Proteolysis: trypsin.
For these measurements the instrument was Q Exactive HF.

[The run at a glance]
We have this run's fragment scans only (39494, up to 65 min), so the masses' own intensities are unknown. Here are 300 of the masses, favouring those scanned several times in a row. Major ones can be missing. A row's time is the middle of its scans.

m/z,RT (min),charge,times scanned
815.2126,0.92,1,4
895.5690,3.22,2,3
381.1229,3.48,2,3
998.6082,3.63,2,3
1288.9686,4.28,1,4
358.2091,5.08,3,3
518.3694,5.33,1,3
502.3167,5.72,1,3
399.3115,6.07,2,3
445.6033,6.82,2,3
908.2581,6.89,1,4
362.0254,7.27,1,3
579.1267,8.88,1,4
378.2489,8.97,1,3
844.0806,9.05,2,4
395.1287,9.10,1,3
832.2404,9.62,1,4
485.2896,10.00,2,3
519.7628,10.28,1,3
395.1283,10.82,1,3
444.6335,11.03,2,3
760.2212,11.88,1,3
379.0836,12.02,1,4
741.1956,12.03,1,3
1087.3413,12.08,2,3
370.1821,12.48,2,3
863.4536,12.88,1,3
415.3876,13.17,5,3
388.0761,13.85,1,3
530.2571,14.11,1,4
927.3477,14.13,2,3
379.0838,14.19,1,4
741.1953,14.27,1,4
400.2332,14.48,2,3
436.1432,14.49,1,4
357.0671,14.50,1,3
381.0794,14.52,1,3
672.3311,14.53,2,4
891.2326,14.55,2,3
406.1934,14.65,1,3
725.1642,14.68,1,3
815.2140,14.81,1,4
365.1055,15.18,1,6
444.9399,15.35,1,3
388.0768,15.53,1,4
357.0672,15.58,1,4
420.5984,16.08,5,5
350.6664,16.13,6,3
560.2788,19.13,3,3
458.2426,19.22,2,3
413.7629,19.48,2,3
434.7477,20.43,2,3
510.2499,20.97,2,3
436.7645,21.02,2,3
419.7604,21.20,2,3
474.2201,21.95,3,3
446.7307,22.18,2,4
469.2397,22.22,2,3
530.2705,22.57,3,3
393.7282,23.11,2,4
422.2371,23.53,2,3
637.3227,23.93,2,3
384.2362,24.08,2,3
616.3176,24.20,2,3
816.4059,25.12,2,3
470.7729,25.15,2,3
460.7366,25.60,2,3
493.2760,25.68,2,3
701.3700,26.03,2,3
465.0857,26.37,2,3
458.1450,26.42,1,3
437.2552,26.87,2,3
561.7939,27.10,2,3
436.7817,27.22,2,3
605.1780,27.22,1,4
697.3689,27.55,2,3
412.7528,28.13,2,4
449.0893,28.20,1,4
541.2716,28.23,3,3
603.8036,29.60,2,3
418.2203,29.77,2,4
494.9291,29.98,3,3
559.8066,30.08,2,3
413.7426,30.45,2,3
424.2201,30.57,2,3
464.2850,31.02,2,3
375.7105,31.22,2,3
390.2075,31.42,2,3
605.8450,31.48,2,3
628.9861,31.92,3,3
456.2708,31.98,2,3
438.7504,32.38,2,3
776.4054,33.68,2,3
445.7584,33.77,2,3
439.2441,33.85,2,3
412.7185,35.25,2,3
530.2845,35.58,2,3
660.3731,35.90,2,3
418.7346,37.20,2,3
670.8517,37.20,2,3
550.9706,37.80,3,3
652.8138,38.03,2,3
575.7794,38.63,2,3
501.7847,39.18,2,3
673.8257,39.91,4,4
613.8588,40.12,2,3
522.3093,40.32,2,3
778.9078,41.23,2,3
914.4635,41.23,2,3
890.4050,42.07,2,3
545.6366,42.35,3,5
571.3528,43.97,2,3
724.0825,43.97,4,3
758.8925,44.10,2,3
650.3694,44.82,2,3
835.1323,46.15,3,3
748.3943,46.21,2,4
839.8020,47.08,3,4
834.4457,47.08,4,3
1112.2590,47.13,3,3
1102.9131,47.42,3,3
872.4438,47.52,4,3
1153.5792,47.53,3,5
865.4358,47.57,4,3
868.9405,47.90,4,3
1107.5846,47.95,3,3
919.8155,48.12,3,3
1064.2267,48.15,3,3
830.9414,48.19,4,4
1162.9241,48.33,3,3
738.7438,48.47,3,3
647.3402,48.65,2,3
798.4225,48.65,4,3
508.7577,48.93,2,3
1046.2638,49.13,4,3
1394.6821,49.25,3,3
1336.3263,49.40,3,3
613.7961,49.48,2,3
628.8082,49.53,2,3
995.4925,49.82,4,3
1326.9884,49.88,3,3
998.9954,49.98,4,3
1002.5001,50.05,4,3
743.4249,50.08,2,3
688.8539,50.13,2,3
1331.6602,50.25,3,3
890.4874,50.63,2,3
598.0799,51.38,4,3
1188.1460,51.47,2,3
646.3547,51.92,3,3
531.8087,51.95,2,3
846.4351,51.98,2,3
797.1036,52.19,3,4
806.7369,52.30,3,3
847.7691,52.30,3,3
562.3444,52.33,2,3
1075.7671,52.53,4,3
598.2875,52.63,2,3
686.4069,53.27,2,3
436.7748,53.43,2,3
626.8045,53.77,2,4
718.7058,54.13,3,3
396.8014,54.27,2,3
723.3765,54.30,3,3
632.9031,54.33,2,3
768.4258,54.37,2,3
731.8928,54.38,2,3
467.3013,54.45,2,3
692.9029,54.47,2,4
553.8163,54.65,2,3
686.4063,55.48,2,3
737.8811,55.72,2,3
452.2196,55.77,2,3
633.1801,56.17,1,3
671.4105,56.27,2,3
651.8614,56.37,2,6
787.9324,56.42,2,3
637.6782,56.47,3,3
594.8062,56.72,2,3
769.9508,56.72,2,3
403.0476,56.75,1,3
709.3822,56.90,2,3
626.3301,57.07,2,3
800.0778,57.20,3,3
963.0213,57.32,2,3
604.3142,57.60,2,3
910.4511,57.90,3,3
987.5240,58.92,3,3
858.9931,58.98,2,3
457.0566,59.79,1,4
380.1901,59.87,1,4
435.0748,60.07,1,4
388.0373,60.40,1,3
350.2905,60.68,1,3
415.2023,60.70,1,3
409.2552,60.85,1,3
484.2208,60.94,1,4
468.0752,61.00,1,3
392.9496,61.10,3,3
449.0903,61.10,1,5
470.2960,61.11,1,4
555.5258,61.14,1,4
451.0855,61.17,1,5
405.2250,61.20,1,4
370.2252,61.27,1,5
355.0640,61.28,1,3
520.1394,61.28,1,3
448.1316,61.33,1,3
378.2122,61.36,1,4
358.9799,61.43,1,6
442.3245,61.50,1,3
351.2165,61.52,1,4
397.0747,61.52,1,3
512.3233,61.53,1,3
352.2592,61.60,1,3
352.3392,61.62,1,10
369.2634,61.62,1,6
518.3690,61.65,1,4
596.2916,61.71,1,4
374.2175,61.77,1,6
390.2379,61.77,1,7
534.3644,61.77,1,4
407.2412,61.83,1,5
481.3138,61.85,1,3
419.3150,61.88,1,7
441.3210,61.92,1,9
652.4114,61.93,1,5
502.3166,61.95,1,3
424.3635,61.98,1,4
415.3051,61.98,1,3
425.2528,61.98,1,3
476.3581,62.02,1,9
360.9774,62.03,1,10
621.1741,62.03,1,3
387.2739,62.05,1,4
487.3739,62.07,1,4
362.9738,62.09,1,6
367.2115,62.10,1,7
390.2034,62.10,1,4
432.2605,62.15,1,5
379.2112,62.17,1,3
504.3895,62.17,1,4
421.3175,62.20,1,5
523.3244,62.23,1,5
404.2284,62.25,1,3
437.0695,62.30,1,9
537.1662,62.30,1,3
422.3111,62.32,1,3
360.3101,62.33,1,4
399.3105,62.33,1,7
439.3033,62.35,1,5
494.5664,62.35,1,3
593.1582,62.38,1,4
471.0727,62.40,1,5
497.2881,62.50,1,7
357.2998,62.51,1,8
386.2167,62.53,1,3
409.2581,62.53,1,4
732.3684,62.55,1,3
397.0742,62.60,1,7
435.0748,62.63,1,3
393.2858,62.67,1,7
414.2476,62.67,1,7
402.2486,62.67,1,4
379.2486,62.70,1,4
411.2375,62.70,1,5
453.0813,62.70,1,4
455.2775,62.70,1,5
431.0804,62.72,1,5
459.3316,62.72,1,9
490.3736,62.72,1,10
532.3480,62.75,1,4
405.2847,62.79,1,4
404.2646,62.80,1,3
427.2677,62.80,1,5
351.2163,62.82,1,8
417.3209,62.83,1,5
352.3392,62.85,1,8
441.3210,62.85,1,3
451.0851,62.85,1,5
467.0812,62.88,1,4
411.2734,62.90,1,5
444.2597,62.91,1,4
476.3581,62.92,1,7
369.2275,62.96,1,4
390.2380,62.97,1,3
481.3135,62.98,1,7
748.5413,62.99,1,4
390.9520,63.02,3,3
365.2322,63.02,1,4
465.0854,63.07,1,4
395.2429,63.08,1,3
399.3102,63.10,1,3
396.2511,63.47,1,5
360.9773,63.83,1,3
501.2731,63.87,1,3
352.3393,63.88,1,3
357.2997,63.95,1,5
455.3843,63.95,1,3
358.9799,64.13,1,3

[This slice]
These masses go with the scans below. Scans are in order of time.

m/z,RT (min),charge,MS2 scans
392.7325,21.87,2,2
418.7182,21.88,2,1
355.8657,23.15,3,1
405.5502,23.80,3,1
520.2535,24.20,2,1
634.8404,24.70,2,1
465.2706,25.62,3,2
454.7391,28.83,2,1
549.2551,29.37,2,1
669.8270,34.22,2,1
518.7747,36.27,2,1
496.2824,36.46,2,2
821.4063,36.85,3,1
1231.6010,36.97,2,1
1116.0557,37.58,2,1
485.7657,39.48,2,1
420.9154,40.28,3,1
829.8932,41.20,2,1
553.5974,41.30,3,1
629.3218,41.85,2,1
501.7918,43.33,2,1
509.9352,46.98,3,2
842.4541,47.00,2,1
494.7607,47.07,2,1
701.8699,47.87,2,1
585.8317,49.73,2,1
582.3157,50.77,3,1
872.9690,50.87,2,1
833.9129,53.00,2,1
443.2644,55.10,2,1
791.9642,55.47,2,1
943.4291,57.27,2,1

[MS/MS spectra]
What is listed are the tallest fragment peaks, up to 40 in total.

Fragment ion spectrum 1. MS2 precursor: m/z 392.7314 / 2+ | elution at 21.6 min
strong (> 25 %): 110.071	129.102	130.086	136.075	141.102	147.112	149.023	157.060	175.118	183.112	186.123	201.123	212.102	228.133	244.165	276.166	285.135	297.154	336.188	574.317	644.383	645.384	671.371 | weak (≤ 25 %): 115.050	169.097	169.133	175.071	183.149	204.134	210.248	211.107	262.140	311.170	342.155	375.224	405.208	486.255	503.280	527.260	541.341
Assignments:
- y1, 147.112
- y2, 262.140
- y3, 375.224
- y4, 503.280
- y5, 574.317
- y6, 671.371
- y6(2+), 336.188
- y1-H2O, 129.102
- y1-NH3, 130.086
- y4-NH3, 486.255
- a2, 183.149
- PAQ internal, 297.154
Plausible peptides: {"LPAQIDK": 0.99}

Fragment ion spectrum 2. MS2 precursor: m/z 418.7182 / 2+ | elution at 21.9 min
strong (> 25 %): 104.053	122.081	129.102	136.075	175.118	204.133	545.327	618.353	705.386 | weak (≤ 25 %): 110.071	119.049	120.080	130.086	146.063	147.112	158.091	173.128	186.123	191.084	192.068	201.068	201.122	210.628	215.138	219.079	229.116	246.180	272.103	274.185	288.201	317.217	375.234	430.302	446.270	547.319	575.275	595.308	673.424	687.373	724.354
Assignments:
- y1, 175.118
- y3, 375.234
- y4, 446.270
- y5, 547.319
- y6, 618.353
- y7, 705.386
- b2, 219.079
- y1-NH3, 158.091
- y7-H2O, 687.373
- b2-H2O, 201.068
- b3-H2O, 272.103
- a2, 191.084
- M immonium, 104.053
Plausible peptides: {"MSATALSR": 0.98}

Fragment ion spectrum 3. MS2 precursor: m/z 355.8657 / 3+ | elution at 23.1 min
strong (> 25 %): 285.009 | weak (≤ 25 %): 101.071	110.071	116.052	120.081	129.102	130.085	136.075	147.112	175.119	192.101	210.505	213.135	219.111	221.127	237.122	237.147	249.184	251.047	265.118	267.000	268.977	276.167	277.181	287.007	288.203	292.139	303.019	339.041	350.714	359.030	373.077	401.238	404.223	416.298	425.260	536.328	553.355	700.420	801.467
Assignments:
- y1, 147.112
- y3, 416.298
- y4, 553.355
- y4(2+), 277.181
- y5, 700.420
- y5(2+), 350.714
- y6, 801.467
- y6(2+), 401.238
- b2, 265.118
- y1-H2O, 129.102
- y1-NH3, 130.085
- y4-NH3, 536.328
- a2, 237.122
- H immonium, 110.071
- F immonium, 120.081
- Y immonium, 136.075
Plausible peptides: {"TYTFHLRK": 0.99}

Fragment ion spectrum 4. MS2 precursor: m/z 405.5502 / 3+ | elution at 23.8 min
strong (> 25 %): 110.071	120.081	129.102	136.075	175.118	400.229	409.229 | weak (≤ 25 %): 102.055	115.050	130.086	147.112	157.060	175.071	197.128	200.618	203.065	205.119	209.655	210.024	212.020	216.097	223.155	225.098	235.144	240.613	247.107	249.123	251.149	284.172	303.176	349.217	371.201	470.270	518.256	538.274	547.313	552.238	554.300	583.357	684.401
Assignments:
- y1, 147.112
- y2, 284.172
- y3, 371.201
- y4, 470.270
- y5, 583.357
- y6, 684.401
- b2, 203.065
- y1-H2O, 129.102
- y1-NH3, 130.086
- a2, 175.071
- H immonium, 110.071
Plausible peptides: {"SDTNLTLVSHK": 0.99}

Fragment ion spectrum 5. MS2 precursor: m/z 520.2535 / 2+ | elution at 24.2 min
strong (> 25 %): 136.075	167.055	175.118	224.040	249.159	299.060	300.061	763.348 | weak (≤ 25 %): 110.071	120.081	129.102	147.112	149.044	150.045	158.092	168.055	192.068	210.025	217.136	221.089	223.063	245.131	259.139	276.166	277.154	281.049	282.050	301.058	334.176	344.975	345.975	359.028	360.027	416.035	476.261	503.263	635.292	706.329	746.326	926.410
Assignments:
- y1, 175.118
- y2, 276.166
- y5, 635.292
- y6, 706.329
- y7, 763.348
- y8, 926.410
- b2, 277.154
- b3, 334.176
- y1-NH3, 158.092
- y2-NH3, 259.139
- b7-H2O, 746.326
- a2, 249.159
- Y immonium, 136.075
Plausible peptides: {"LYGANMNTR": 0.99}

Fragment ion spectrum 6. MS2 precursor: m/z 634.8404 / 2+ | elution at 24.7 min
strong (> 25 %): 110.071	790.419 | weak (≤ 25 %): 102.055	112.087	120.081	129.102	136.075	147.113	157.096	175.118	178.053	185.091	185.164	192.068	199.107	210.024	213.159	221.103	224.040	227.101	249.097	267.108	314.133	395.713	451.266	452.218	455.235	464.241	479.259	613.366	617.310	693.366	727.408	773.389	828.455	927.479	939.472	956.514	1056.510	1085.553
Assignments:
- y1, 175.118
- y7, 693.366
- y8, 790.419
- y8(2+), 395.713
- y9, 927.479
- y9(2+), 464.241
- y10, 1056.510
- b2, 213.159
- b4, 479.259
- y8-NH3, 773.389
- a2, 185.164
- a4, 451.266
- EH-H2O internal, 249.097
- EH internal, 267.108
- E immonium, 102.055
- H immonium, 110.071
- R-NH3 immonium, 112.087
- Y immonium, 136.075
Plausible peptides: {"VLEHPGAIGYGR": 0.99}

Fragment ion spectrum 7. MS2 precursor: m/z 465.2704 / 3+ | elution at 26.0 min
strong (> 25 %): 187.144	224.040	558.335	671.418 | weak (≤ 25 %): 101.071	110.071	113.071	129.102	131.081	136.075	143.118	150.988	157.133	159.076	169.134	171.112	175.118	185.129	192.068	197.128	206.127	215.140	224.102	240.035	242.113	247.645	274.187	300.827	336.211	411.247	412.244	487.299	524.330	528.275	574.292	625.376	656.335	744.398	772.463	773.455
Assignments:
- y1, 175.118
- y2, 274.187
- y3, 411.247
- y3(2+), 206.127
- y4, 524.330
- y5, 625.376
- b4, 528.275
- b5, 656.335
- Q immonium, 101.071
- H immonium, 110.071
Plausible peptides: {"LREEQITLHVR": 0.98}
Probable co-eluting peptide: ASTIANVVR/2 at m/z 465.77, with b2 159.076, y4 487.299, y5 558.335, y6 671.418, y7 772.463

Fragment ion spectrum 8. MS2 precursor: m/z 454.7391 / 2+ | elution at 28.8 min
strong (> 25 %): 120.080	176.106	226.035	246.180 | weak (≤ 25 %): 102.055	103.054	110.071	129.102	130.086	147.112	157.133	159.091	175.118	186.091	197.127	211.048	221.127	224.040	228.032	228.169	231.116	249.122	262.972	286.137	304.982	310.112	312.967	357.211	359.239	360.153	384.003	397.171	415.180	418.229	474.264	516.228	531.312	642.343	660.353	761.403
Assignments: none made
Plausible peptides: none found

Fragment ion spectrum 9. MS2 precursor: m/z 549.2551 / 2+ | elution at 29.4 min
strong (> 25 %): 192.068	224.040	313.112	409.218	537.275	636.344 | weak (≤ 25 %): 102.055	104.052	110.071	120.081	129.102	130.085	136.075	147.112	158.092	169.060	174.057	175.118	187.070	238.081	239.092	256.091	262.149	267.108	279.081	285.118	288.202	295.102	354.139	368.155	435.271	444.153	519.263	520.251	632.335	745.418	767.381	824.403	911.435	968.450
Assignments:
- y1, 175.118
- y2, 262.149
- y3, 409.218
- y4, 537.275
- y5, 636.344
- y6, 767.381
- y7, 824.403
- y8, 911.435
- y9, 968.450
- b2, 187.070
- y1-NH3, 158.092
- y4-H2O, 519.263
- y4-NH3, 520.251
- b2-H2O, 169.060
- b3-H2O, 256.091
- b4-H2O, 313.112
- b5-H2O, 444.153
- a1, 102.055
- M immonium, 104.052
- F immonium, 120.081
Plausible peptides: {"EGSGMVQFSR": 0.99}

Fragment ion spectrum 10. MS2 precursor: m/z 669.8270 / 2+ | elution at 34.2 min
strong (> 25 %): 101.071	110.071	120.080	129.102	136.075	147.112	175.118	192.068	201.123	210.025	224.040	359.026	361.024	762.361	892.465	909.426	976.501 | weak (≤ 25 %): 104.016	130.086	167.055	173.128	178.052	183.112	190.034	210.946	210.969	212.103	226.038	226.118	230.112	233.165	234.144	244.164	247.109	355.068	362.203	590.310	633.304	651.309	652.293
Assignments:
- y1, 147.112
- y2, 234.144
- y3, 362.203
- y5, 590.310
- y7, 762.361
- y8, 909.426
- b2, 201.123
- y1-H2O, 129.102
- y1-NH3, 130.086
- b2-H2O, 183.112
- a2, 173.128
- Q immonium, 101.071
- F immonium, 120.080
Plausible peptides: {"LSTQFGDLDQSK": 0.90}

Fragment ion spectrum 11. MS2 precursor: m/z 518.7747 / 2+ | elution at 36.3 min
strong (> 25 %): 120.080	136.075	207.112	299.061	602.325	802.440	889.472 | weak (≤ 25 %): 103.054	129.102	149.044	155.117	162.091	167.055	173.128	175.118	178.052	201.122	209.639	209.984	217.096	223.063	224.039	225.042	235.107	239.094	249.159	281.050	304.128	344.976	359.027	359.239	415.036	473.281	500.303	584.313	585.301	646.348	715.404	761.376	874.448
Assignments:
- y1, 175.118
- y3, 359.239
- y4, 473.281
- y5, 602.325
- y6, 715.404
- y7, 802.440
- y8, 889.472
- b2, 235.107
- y5-H2O, 584.313
- y5-NH3, 585.301
- b2-H2O, 217.096
- b3-H2O, 304.128
- a2, 207.112
- SL-CO internal, 173.128
- SL internal, 201.122
- F immonium, 120.080
Plausible peptides: {"FSSLENALR": 0.99}

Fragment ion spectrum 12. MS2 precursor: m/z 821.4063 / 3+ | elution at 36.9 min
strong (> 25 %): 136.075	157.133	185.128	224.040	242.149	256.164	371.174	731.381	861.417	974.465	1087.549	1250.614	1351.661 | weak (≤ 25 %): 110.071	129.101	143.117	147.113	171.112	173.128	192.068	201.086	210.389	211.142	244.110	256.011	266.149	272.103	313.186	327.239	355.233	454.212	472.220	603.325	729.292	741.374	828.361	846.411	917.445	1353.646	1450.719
Assignments:
- y1, 147.113
- y5, 603.325
- y7, 731.381
- y8, 846.411
- y9, 917.445
- y10, 974.465
- y11, 1087.549
- y12, 1250.614
- y13, 1351.661
- y14, 1450.719
- y16(2+), 861.417
- b2, 185.128
- b3, 256.164
- b4, 355.233
- b8, 741.374
- y1-H2O, 129.101
- a2, 157.133
- a4, 327.239
- AV-CO internal, 143.117
- AV internal, 171.112
- AE internal, 201.086
- AAV internal, 242.149
- PC[+71.0371]-CO internal, 244.110
- PC[+71.0371] internal, 272.103
- AAVA internal, 313.186
- PC[+71.0371]V internal, 371.174
- PC[+71.0371]VT internal, 472.220
- H immonium, 110.071
- Y immonium, 136.075
Plausible peptides: {"IAAVAEGEPC[+71.0371]VTYIGADGAGHYVK": 0.90}

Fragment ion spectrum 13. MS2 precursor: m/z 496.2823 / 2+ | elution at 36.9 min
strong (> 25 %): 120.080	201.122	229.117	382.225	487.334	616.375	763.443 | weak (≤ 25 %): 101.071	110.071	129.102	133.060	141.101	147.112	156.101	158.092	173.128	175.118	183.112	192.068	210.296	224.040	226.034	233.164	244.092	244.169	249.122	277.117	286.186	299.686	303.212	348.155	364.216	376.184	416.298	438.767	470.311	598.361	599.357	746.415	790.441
Assignments:
- y1, 175.118
- y2, 303.212
- y3, 416.298
- y4, 487.334
- y4(2+), 244.169
- y5, 616.375
- y6, 763.443
- y6(2+), 382.225
- y7(2+), 438.767
- b2, 229.117
- b3, 376.184
- y1-NH3, 158.092
- y2-NH3, 286.186
- y4-NH3, 470.311
- y5-H2O, 598.361
- y5-H2O(2+), 299.686
- y6-NH3, 746.415
- a2, 201.122
- FE-CO internal, 249.122
- FE internal, 277.117
- FEA internal, 348.155
- F immonium, 120.080
Plausible peptides: {"DLFEAIKR": 0.99}

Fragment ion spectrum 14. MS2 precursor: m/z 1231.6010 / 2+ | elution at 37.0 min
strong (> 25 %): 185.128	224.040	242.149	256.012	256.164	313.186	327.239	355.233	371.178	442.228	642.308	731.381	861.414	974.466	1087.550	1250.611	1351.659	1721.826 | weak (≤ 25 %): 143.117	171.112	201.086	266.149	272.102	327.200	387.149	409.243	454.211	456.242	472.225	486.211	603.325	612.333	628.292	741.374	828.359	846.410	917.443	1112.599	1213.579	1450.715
The same neutral mass as scan 12, in a different charge state and at about the same time. Shared peaks include scan 12's y8, y9, y10, y11, y12, y13, y14 and y16(2+).
Assignments:
- y3, 409.243
- y5, 603.325
- y7, 731.381
- y8, 846.410
- y9, 917.443
- y10, 974.466
- y11, 1087.550
- y12, 1250.611
- y13, 1351.659
- y14, 1450.715
- y16, 1721.826
- y16(2+), 861.414
- b2, 185.128
- b3, 256.164
- b4, 355.233
- b7, 612.333
- b8, 741.374
- a4, 327.239
- AV-CO internal, 143.117
- AV internal, 171.112
- AE internal, 201.086
- AAV internal, 242.149
- AAVA internal, 313.186
- AEGE internal, 387.149
Plausible peptides: {"IAAVAEGEPC[+71.0371]VTYIGADGAGHYVK": 0.90}

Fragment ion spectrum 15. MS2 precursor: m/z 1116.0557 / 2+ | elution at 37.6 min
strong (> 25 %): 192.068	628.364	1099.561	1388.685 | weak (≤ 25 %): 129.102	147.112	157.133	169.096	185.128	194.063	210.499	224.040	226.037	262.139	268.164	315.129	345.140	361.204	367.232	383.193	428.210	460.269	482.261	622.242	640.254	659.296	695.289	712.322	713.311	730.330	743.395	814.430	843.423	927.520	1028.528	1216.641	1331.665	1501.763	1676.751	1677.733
Assignments:
- y1, 147.112
- y2, 262.139
- y3, 361.204
- y4, 460.269
- y6, 628.364
- y7, 743.395
- y8, 814.430
- y9, 927.520
- y12, 1216.641
- y13, 1331.665
- y14, 1388.685
- y15, 1501.763
- b2, 185.128
- b5, 428.210
- b8, 730.330
- b9, 843.423
- y1-H2O, 129.102
- b8-H2O, 712.322
- b8-NH3, 713.311
- a2, 157.133
- PA internal, 169.096
- PAV internal, 268.164
- AAGD internal, 315.129
- AGDT internal, 345.140
- PAVV internal, 367.232
- DPAV internal, 383.193
- PAVVD internal, 482.261
Plausible peptides: {"IAAGDTSNLGDTSTLADPAVVDK": 0.99}

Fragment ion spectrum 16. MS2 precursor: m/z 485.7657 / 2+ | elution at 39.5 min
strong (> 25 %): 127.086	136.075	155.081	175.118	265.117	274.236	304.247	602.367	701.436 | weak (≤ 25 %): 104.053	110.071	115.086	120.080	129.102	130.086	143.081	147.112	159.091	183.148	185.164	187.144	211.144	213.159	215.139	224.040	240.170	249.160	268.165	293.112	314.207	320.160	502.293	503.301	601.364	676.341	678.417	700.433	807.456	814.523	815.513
Assignments:
- y1, 147.112
- y6, 678.417
- y7, 807.456
- b2, 293.112
- y1-H2O, 129.102
- y1-NH3, 130.086
- a2, 265.117
- TLV internal, 314.207
- FAT internal, 320.160
- F immonium, 120.080
- Y immonium, 136.075
Plausible peptides: {"YEFATLVK": 0.90}

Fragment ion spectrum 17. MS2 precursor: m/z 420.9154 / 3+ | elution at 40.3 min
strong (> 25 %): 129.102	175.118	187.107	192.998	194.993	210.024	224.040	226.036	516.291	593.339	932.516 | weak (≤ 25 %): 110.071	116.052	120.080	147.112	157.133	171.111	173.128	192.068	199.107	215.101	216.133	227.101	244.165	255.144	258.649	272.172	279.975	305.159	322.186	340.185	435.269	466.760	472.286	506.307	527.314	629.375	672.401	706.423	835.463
Assignments:
- y1, 175.118
- y2, 322.186
- y3, 435.269
- y4, 506.307
- y5, 593.339
- y6, 706.423
- y7, 835.463
- y8, 932.516
- y8(2+), 466.760
- y2-NH3, 305.159
- a2, 173.128
- PEL internal, 340.185
- F immonium, 120.080
Plausible peptides: {"ISKPELSALFR": 0.99}

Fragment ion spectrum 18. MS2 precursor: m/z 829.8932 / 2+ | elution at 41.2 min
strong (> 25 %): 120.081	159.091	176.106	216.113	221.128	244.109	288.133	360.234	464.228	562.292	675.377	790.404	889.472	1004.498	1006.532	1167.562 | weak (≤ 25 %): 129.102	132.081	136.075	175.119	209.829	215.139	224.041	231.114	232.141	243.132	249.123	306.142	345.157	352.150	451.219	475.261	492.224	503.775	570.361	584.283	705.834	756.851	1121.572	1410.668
Assignments:
- y1, 175.119
- y2, 232.141
- y3, 360.234
- y4, 475.261
- y5, 562.292
- y6, 675.377
- y7, 790.404
- y8, 889.472
- y9, 1004.498
- y10, 1167.562
- y10(2+), 584.283
- y12, 1410.668
- y12(2+), 705.834
- b2, 249.123
- b3, 306.142
- b4, 492.224
- b2-H2O, 231.114
- b3-H2O, 288.133
- a2, 221.128
- a4, 464.228
- GW-CO internal, 216.113
- GW internal, 244.109
- TGW internal, 345.157
- F immonium, 120.081
- Y immonium, 136.075
- W immonium, 159.091
Plausible peptides: {"FTGWYDVDLSDKGR": 0.99}

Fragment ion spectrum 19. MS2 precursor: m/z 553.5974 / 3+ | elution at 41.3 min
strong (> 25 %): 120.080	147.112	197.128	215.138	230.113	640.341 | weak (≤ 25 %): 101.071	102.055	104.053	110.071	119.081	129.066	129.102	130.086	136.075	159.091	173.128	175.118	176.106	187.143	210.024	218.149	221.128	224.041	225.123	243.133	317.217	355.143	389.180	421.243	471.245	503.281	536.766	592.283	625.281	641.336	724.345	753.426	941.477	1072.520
Assignments:
- y1, 175.118
- a2, 221.128
- F immonium, 120.080
- Y immonium, 136.075
- W immonium, 159.091
Plausible peptides: {"FTGWYDVDLSDKGR": 0.60, "TLDSTASESEYEAKK": 0.10, "another sequence or form": 0.30}

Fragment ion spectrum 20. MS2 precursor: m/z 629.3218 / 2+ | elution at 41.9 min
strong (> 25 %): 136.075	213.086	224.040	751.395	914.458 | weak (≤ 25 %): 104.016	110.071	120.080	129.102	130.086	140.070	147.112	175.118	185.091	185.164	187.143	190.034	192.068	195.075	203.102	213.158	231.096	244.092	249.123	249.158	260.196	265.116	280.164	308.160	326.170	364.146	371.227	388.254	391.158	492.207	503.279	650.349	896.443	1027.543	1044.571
Assignments:
- y1, 147.112
- y2, 260.196
- y3, 388.254
- y4, 503.279
- y5, 650.349
- y6, 751.395
- y7, 914.458
- y8, 1027.543
- b2, 231.096
- y1-H2O, 129.102
- y1-NH3, 130.086
- y3-NH3, 371.227
- y7-H2O, 896.443
- b2-H2O, 213.086
- b3-H2O, 326.170
- a2, 203.102
- DQ internal, 244.092
- TF internal, 249.123
- YT internal, 265.116
- TFD internal, 364.146
- FDQ internal, 391.158
- TFDQ internal, 492.207
- F immonium, 120.080
- Y immonium, 136.075
Plausible peptides: {"ETLYTFDQLK": 0.99}

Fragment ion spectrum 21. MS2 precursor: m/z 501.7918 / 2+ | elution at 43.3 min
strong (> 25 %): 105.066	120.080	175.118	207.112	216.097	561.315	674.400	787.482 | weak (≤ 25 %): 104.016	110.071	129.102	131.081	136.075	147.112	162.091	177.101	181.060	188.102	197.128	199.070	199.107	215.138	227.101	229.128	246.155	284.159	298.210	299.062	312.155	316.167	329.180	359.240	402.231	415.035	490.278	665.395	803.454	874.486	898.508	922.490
Assignments:
- y1, 175.118
- y2, 246.155
- y3, 359.240
- y4, 490.278
- y5, 561.315
- y6, 674.400
- y7, 787.482
- b2, 216.097
- b3, 329.180
- y2-NH3, 229.128
- y8-NH3, 898.508
- b2-NH3, 199.070
- b3-NH3, 312.155
- a2, 188.102
- LLA internal, 298.210
- LAM internal, 316.167
Plausible peptides: {"SQLLAMIAR": 0.99}

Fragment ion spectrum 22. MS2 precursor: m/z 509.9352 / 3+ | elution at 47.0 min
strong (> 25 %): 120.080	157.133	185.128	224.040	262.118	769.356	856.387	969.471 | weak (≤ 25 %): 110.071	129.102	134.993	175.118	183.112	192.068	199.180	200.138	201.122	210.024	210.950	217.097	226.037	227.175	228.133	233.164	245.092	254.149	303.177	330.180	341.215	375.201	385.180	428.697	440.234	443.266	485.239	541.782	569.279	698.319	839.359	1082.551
Assignments:
- y1, 175.118
- y2, 303.177
- y3, 440.234
- y4, 569.279
- y5, 698.319
- y6, 769.356
- y6(2+), 385.180
- y7, 856.387
- y7(2+), 428.697
- y8, 969.471
- y8(2+), 485.239
- y9, 1082.551
- y9(2+), 541.782
- b2, 185.128
- y7-NH3, 839.359
- a2, 157.133
- LS-H2O internal, 183.112
- LL-CO internal, 199.180
- NL-CO internal, 200.138
- LS internal, 201.122
- LL internal, 227.175
- NL internal, 228.133
- FN internal, 262.118
- NLL internal, 341.215
- LFN internal, 375.201
- H immonium, 110.071
- F immonium, 120.080
Plausible peptides: {"ALFNLLSAEEHQR": 0.99}

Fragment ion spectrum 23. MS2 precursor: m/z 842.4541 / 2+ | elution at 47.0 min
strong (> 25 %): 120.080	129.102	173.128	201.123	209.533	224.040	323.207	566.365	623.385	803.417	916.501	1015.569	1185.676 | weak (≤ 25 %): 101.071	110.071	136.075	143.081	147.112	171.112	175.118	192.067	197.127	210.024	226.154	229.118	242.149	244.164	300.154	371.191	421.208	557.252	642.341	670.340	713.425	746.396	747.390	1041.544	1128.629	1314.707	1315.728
Assignments: none made
Plausible peptides: unknown

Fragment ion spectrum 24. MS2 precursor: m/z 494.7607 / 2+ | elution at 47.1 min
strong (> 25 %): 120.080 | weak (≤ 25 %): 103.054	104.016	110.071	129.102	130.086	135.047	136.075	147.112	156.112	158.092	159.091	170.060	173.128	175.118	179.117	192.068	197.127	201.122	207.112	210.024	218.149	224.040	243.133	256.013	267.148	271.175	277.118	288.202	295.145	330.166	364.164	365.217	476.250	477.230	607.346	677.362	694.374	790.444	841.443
Assignments:
- y1, 147.112
- y2, 218.149
- y3, 365.217
- y5, 607.346
- y6, 694.374
- y7, 841.443
- b2, 295.145
- y1-H2O, 129.102
- y1-NH3, 130.086
- y2-NH3, 201.122
- y4-H2O, 476.250
- y4-NH3, 477.230
- b3-H2O, 364.164
- a2, 267.148
- IE internal, 243.133
- EF internal, 277.118
- SIE internal, 330.166
- F immonium, 120.080
Plausible peptides: {"FFSIEFAK": 0.99}

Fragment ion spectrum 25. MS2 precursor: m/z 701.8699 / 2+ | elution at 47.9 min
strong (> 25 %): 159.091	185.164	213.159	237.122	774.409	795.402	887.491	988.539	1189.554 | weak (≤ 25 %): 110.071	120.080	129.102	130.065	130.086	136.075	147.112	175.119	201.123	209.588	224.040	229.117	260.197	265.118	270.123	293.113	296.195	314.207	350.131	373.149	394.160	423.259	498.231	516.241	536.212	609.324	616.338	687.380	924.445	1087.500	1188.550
Assignments:
- y1, 175.119
- y5, 616.338
- y6, 687.380
- y7, 774.409
- y8, 887.491
- y9, 988.539
- b2, 229.117
- b4, 516.241
- b4-H2O, 498.231
- a2, 201.123
- W immonium, 159.091
Plausible peptides: {"LDWTLSAAQLER": 0.99}

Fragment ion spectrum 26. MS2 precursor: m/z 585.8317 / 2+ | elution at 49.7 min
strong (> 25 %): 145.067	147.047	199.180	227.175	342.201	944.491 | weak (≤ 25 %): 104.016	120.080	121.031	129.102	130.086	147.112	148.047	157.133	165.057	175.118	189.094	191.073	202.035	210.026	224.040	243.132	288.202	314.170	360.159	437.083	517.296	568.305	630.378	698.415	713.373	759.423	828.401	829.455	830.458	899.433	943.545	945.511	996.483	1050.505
Assignments:
- y1, 175.118
- y2, 288.202
- y6, 698.415
- y7, 829.455
- y8, 944.491
- b2, 227.175
- b3, 342.201
- a2, 199.180
- AEL internal, 314.170
- LDM internal, 360.159
Plausible peptides: {"LLDMIPAELR": 0.99}

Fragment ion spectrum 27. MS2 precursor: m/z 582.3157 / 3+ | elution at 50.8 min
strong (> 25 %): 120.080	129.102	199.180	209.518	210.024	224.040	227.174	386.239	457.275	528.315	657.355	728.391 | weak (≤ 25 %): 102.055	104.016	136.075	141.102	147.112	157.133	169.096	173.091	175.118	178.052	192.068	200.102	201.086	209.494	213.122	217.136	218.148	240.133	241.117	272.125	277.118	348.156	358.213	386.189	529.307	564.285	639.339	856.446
Assignments:
- y1, 147.112
- y2, 218.148
- y4, 386.239
- y5, 457.275
- y6, 528.315
- y7, 657.355
- y8, 728.391
- y10, 856.446
- y13(2+), 564.285
- b2, 227.174
- b3, 358.213
- y1-H2O, 129.102
- y7-H2O, 639.339
- a2, 199.180
- AP-CO internal, 141.102
- AP internal, 169.096
- EA-CO internal, 173.091
- AAG internal, 200.102
- EA internal, 201.086
- AAP internal, 240.133
- EAA internal, 272.125
- FE internal, 277.118
- FEA internal, 348.156
- E immonium, 102.055
- F immonium, 120.080
Plausible peptides: {"LIMIFEAAGAAEAAPAAK": 0.99}

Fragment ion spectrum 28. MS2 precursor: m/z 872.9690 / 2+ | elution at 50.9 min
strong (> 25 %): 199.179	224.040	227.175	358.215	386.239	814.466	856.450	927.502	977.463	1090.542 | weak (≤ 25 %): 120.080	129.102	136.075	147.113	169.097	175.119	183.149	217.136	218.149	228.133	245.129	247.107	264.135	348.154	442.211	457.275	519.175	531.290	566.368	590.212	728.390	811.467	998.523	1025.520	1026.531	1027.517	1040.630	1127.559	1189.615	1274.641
Same neutral mass as scan 27, at another charge and at about the same time. The peaks in common include scan 27's b2, b3, y1, y2, y4, y5, y8 and y10.
Assignments:
- y1, 147.113
- y2, 218.149
- y4, 386.239
- y5, 457.275
- y8, 728.390
- y10, 856.450
- y12, 998.523
- y13, 1127.559
- y14, 1274.641
- b2, 227.175
- b3, 358.215
- y1-H2O, 129.102
- a2, 199.179
- AP internal, 169.097
- IM-CO internal, 217.136
- IM internal, 245.129
- FEA internal, 348.154
- F immonium, 120.080
Plausible peptides: {"LIMIFEAAGAAEAAPAAK": 0.99}

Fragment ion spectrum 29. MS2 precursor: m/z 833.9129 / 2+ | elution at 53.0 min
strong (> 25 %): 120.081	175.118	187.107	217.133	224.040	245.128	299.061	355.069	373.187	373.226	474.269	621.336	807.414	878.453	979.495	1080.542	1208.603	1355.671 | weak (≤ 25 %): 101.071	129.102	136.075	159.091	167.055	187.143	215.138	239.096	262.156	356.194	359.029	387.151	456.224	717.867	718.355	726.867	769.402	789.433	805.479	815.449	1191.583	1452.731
Assignments:
- y1, 175.118
- y3, 373.226
- y4, 474.269
- y5, 621.336
- y6, 807.414
- y7, 878.453
- y8, 979.495
- y9, 1080.542
- y10, 1208.603
- y11, 1355.671
- y12, 1452.731
- y12(2+), 726.867
- y3-NH3, 356.194
- y10-NH3, 1191.583
- y12-H2O(2+), 717.867
- y12-NH3(2+), 718.355
- a2, 187.107
- PF-CO internal, 217.133
- PF internal, 245.128
- PFQ internal, 373.187
- Q immonium, 101.071
- F immonium, 120.081
- W immonium, 159.091
Plausible peptides: {"DVPFQTTAWFTPTR": 0.99}

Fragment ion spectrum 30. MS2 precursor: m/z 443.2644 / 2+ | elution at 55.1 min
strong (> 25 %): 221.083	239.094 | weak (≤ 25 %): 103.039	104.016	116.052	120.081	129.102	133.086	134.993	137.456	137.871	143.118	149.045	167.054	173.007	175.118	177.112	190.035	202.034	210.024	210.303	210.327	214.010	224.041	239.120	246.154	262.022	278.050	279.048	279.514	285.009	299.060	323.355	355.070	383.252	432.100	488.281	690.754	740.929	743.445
Assignments: none made
Plausible peptides: unassigned

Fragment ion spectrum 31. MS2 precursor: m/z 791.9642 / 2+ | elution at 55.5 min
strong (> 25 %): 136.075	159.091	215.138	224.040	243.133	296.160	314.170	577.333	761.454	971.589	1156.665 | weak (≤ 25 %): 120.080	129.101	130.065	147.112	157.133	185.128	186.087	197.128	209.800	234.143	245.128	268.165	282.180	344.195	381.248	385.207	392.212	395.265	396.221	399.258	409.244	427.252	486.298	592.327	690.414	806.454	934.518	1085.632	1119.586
Assignments:
- y1, 147.112
- y2, 234.143
- y5, 577.333
- y6, 690.414
- y7, 761.454
- y9, 971.589
- y9(2+), 486.298
- y10, 1085.632
- y11, 1156.665
- b2, 243.133
- b3, 314.170
- b4, 427.252
- y1-H2O, 129.101
- b3-H2O, 296.160
- b4-H2O, 409.244
- a2, 215.138
- a4, 399.258
- IA-CO internal, 157.133
- IA internal, 185.128
- AN internal, 186.087
- PF internal, 245.128
- PIA internal, 282.180
- PFV internal, 344.195
- PIAL internal, 395.265
- IANP internal, 396.221
- F immonium, 120.080
Plausible peptides: {"EIAIANPIALPFVSK": 0.99}

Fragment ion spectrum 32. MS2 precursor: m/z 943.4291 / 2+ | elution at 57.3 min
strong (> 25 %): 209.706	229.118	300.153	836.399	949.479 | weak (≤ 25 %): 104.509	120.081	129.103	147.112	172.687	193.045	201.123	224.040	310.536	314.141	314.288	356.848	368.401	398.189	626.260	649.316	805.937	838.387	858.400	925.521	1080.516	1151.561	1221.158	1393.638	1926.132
Assignments: none made
Plausible peptides: unassigned

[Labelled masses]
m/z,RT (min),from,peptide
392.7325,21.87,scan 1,LPAQIDK
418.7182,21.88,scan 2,MSATALSR
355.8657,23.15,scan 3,TYTFHLRK
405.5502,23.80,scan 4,SDTNLTLVSHK
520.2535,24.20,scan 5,LYGANMNTR
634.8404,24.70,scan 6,VLEHPGAIGYGR
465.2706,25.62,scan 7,LREEQITLHVR
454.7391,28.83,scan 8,unknown
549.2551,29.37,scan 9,EGSGMVQFSR
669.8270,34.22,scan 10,LSTQFGDLDQSK
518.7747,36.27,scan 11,FSSLENALR
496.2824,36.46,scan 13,DLFEAIKR
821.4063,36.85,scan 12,IAAVAEGEPC[+71.0371]VTYIGADGAGHYVK
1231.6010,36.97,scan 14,IAAVAEGEPC[+71.0371]VTYIGADGAGHYVK
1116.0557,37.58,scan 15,IAAGDTSNLGDTSTLADPAVVDK
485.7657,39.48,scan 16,YEFATLVK
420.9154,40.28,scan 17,ISKPELSALFR
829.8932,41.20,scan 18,FTGWYDVDLSDKGR
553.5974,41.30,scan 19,FTGWYDVDLSDKGR (uncertain)
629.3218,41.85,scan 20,ETLYTFDQLK
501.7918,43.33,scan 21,SQLLAMIAR
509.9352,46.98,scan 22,ALFNLLSAEEHQR
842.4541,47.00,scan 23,unknown
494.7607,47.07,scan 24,FFSIEFAK
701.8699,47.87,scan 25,LDWTLSAAQLER
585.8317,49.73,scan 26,LLDMIPAELR
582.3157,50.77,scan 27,LIMIFEAAGAAEAAPAAK
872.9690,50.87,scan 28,LIMIFEAAGAAEAAPAAK
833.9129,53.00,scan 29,DVPFQTTAWFTPTR
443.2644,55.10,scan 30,unknown
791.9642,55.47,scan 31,EIAIANPIALPFVSK
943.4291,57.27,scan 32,unknown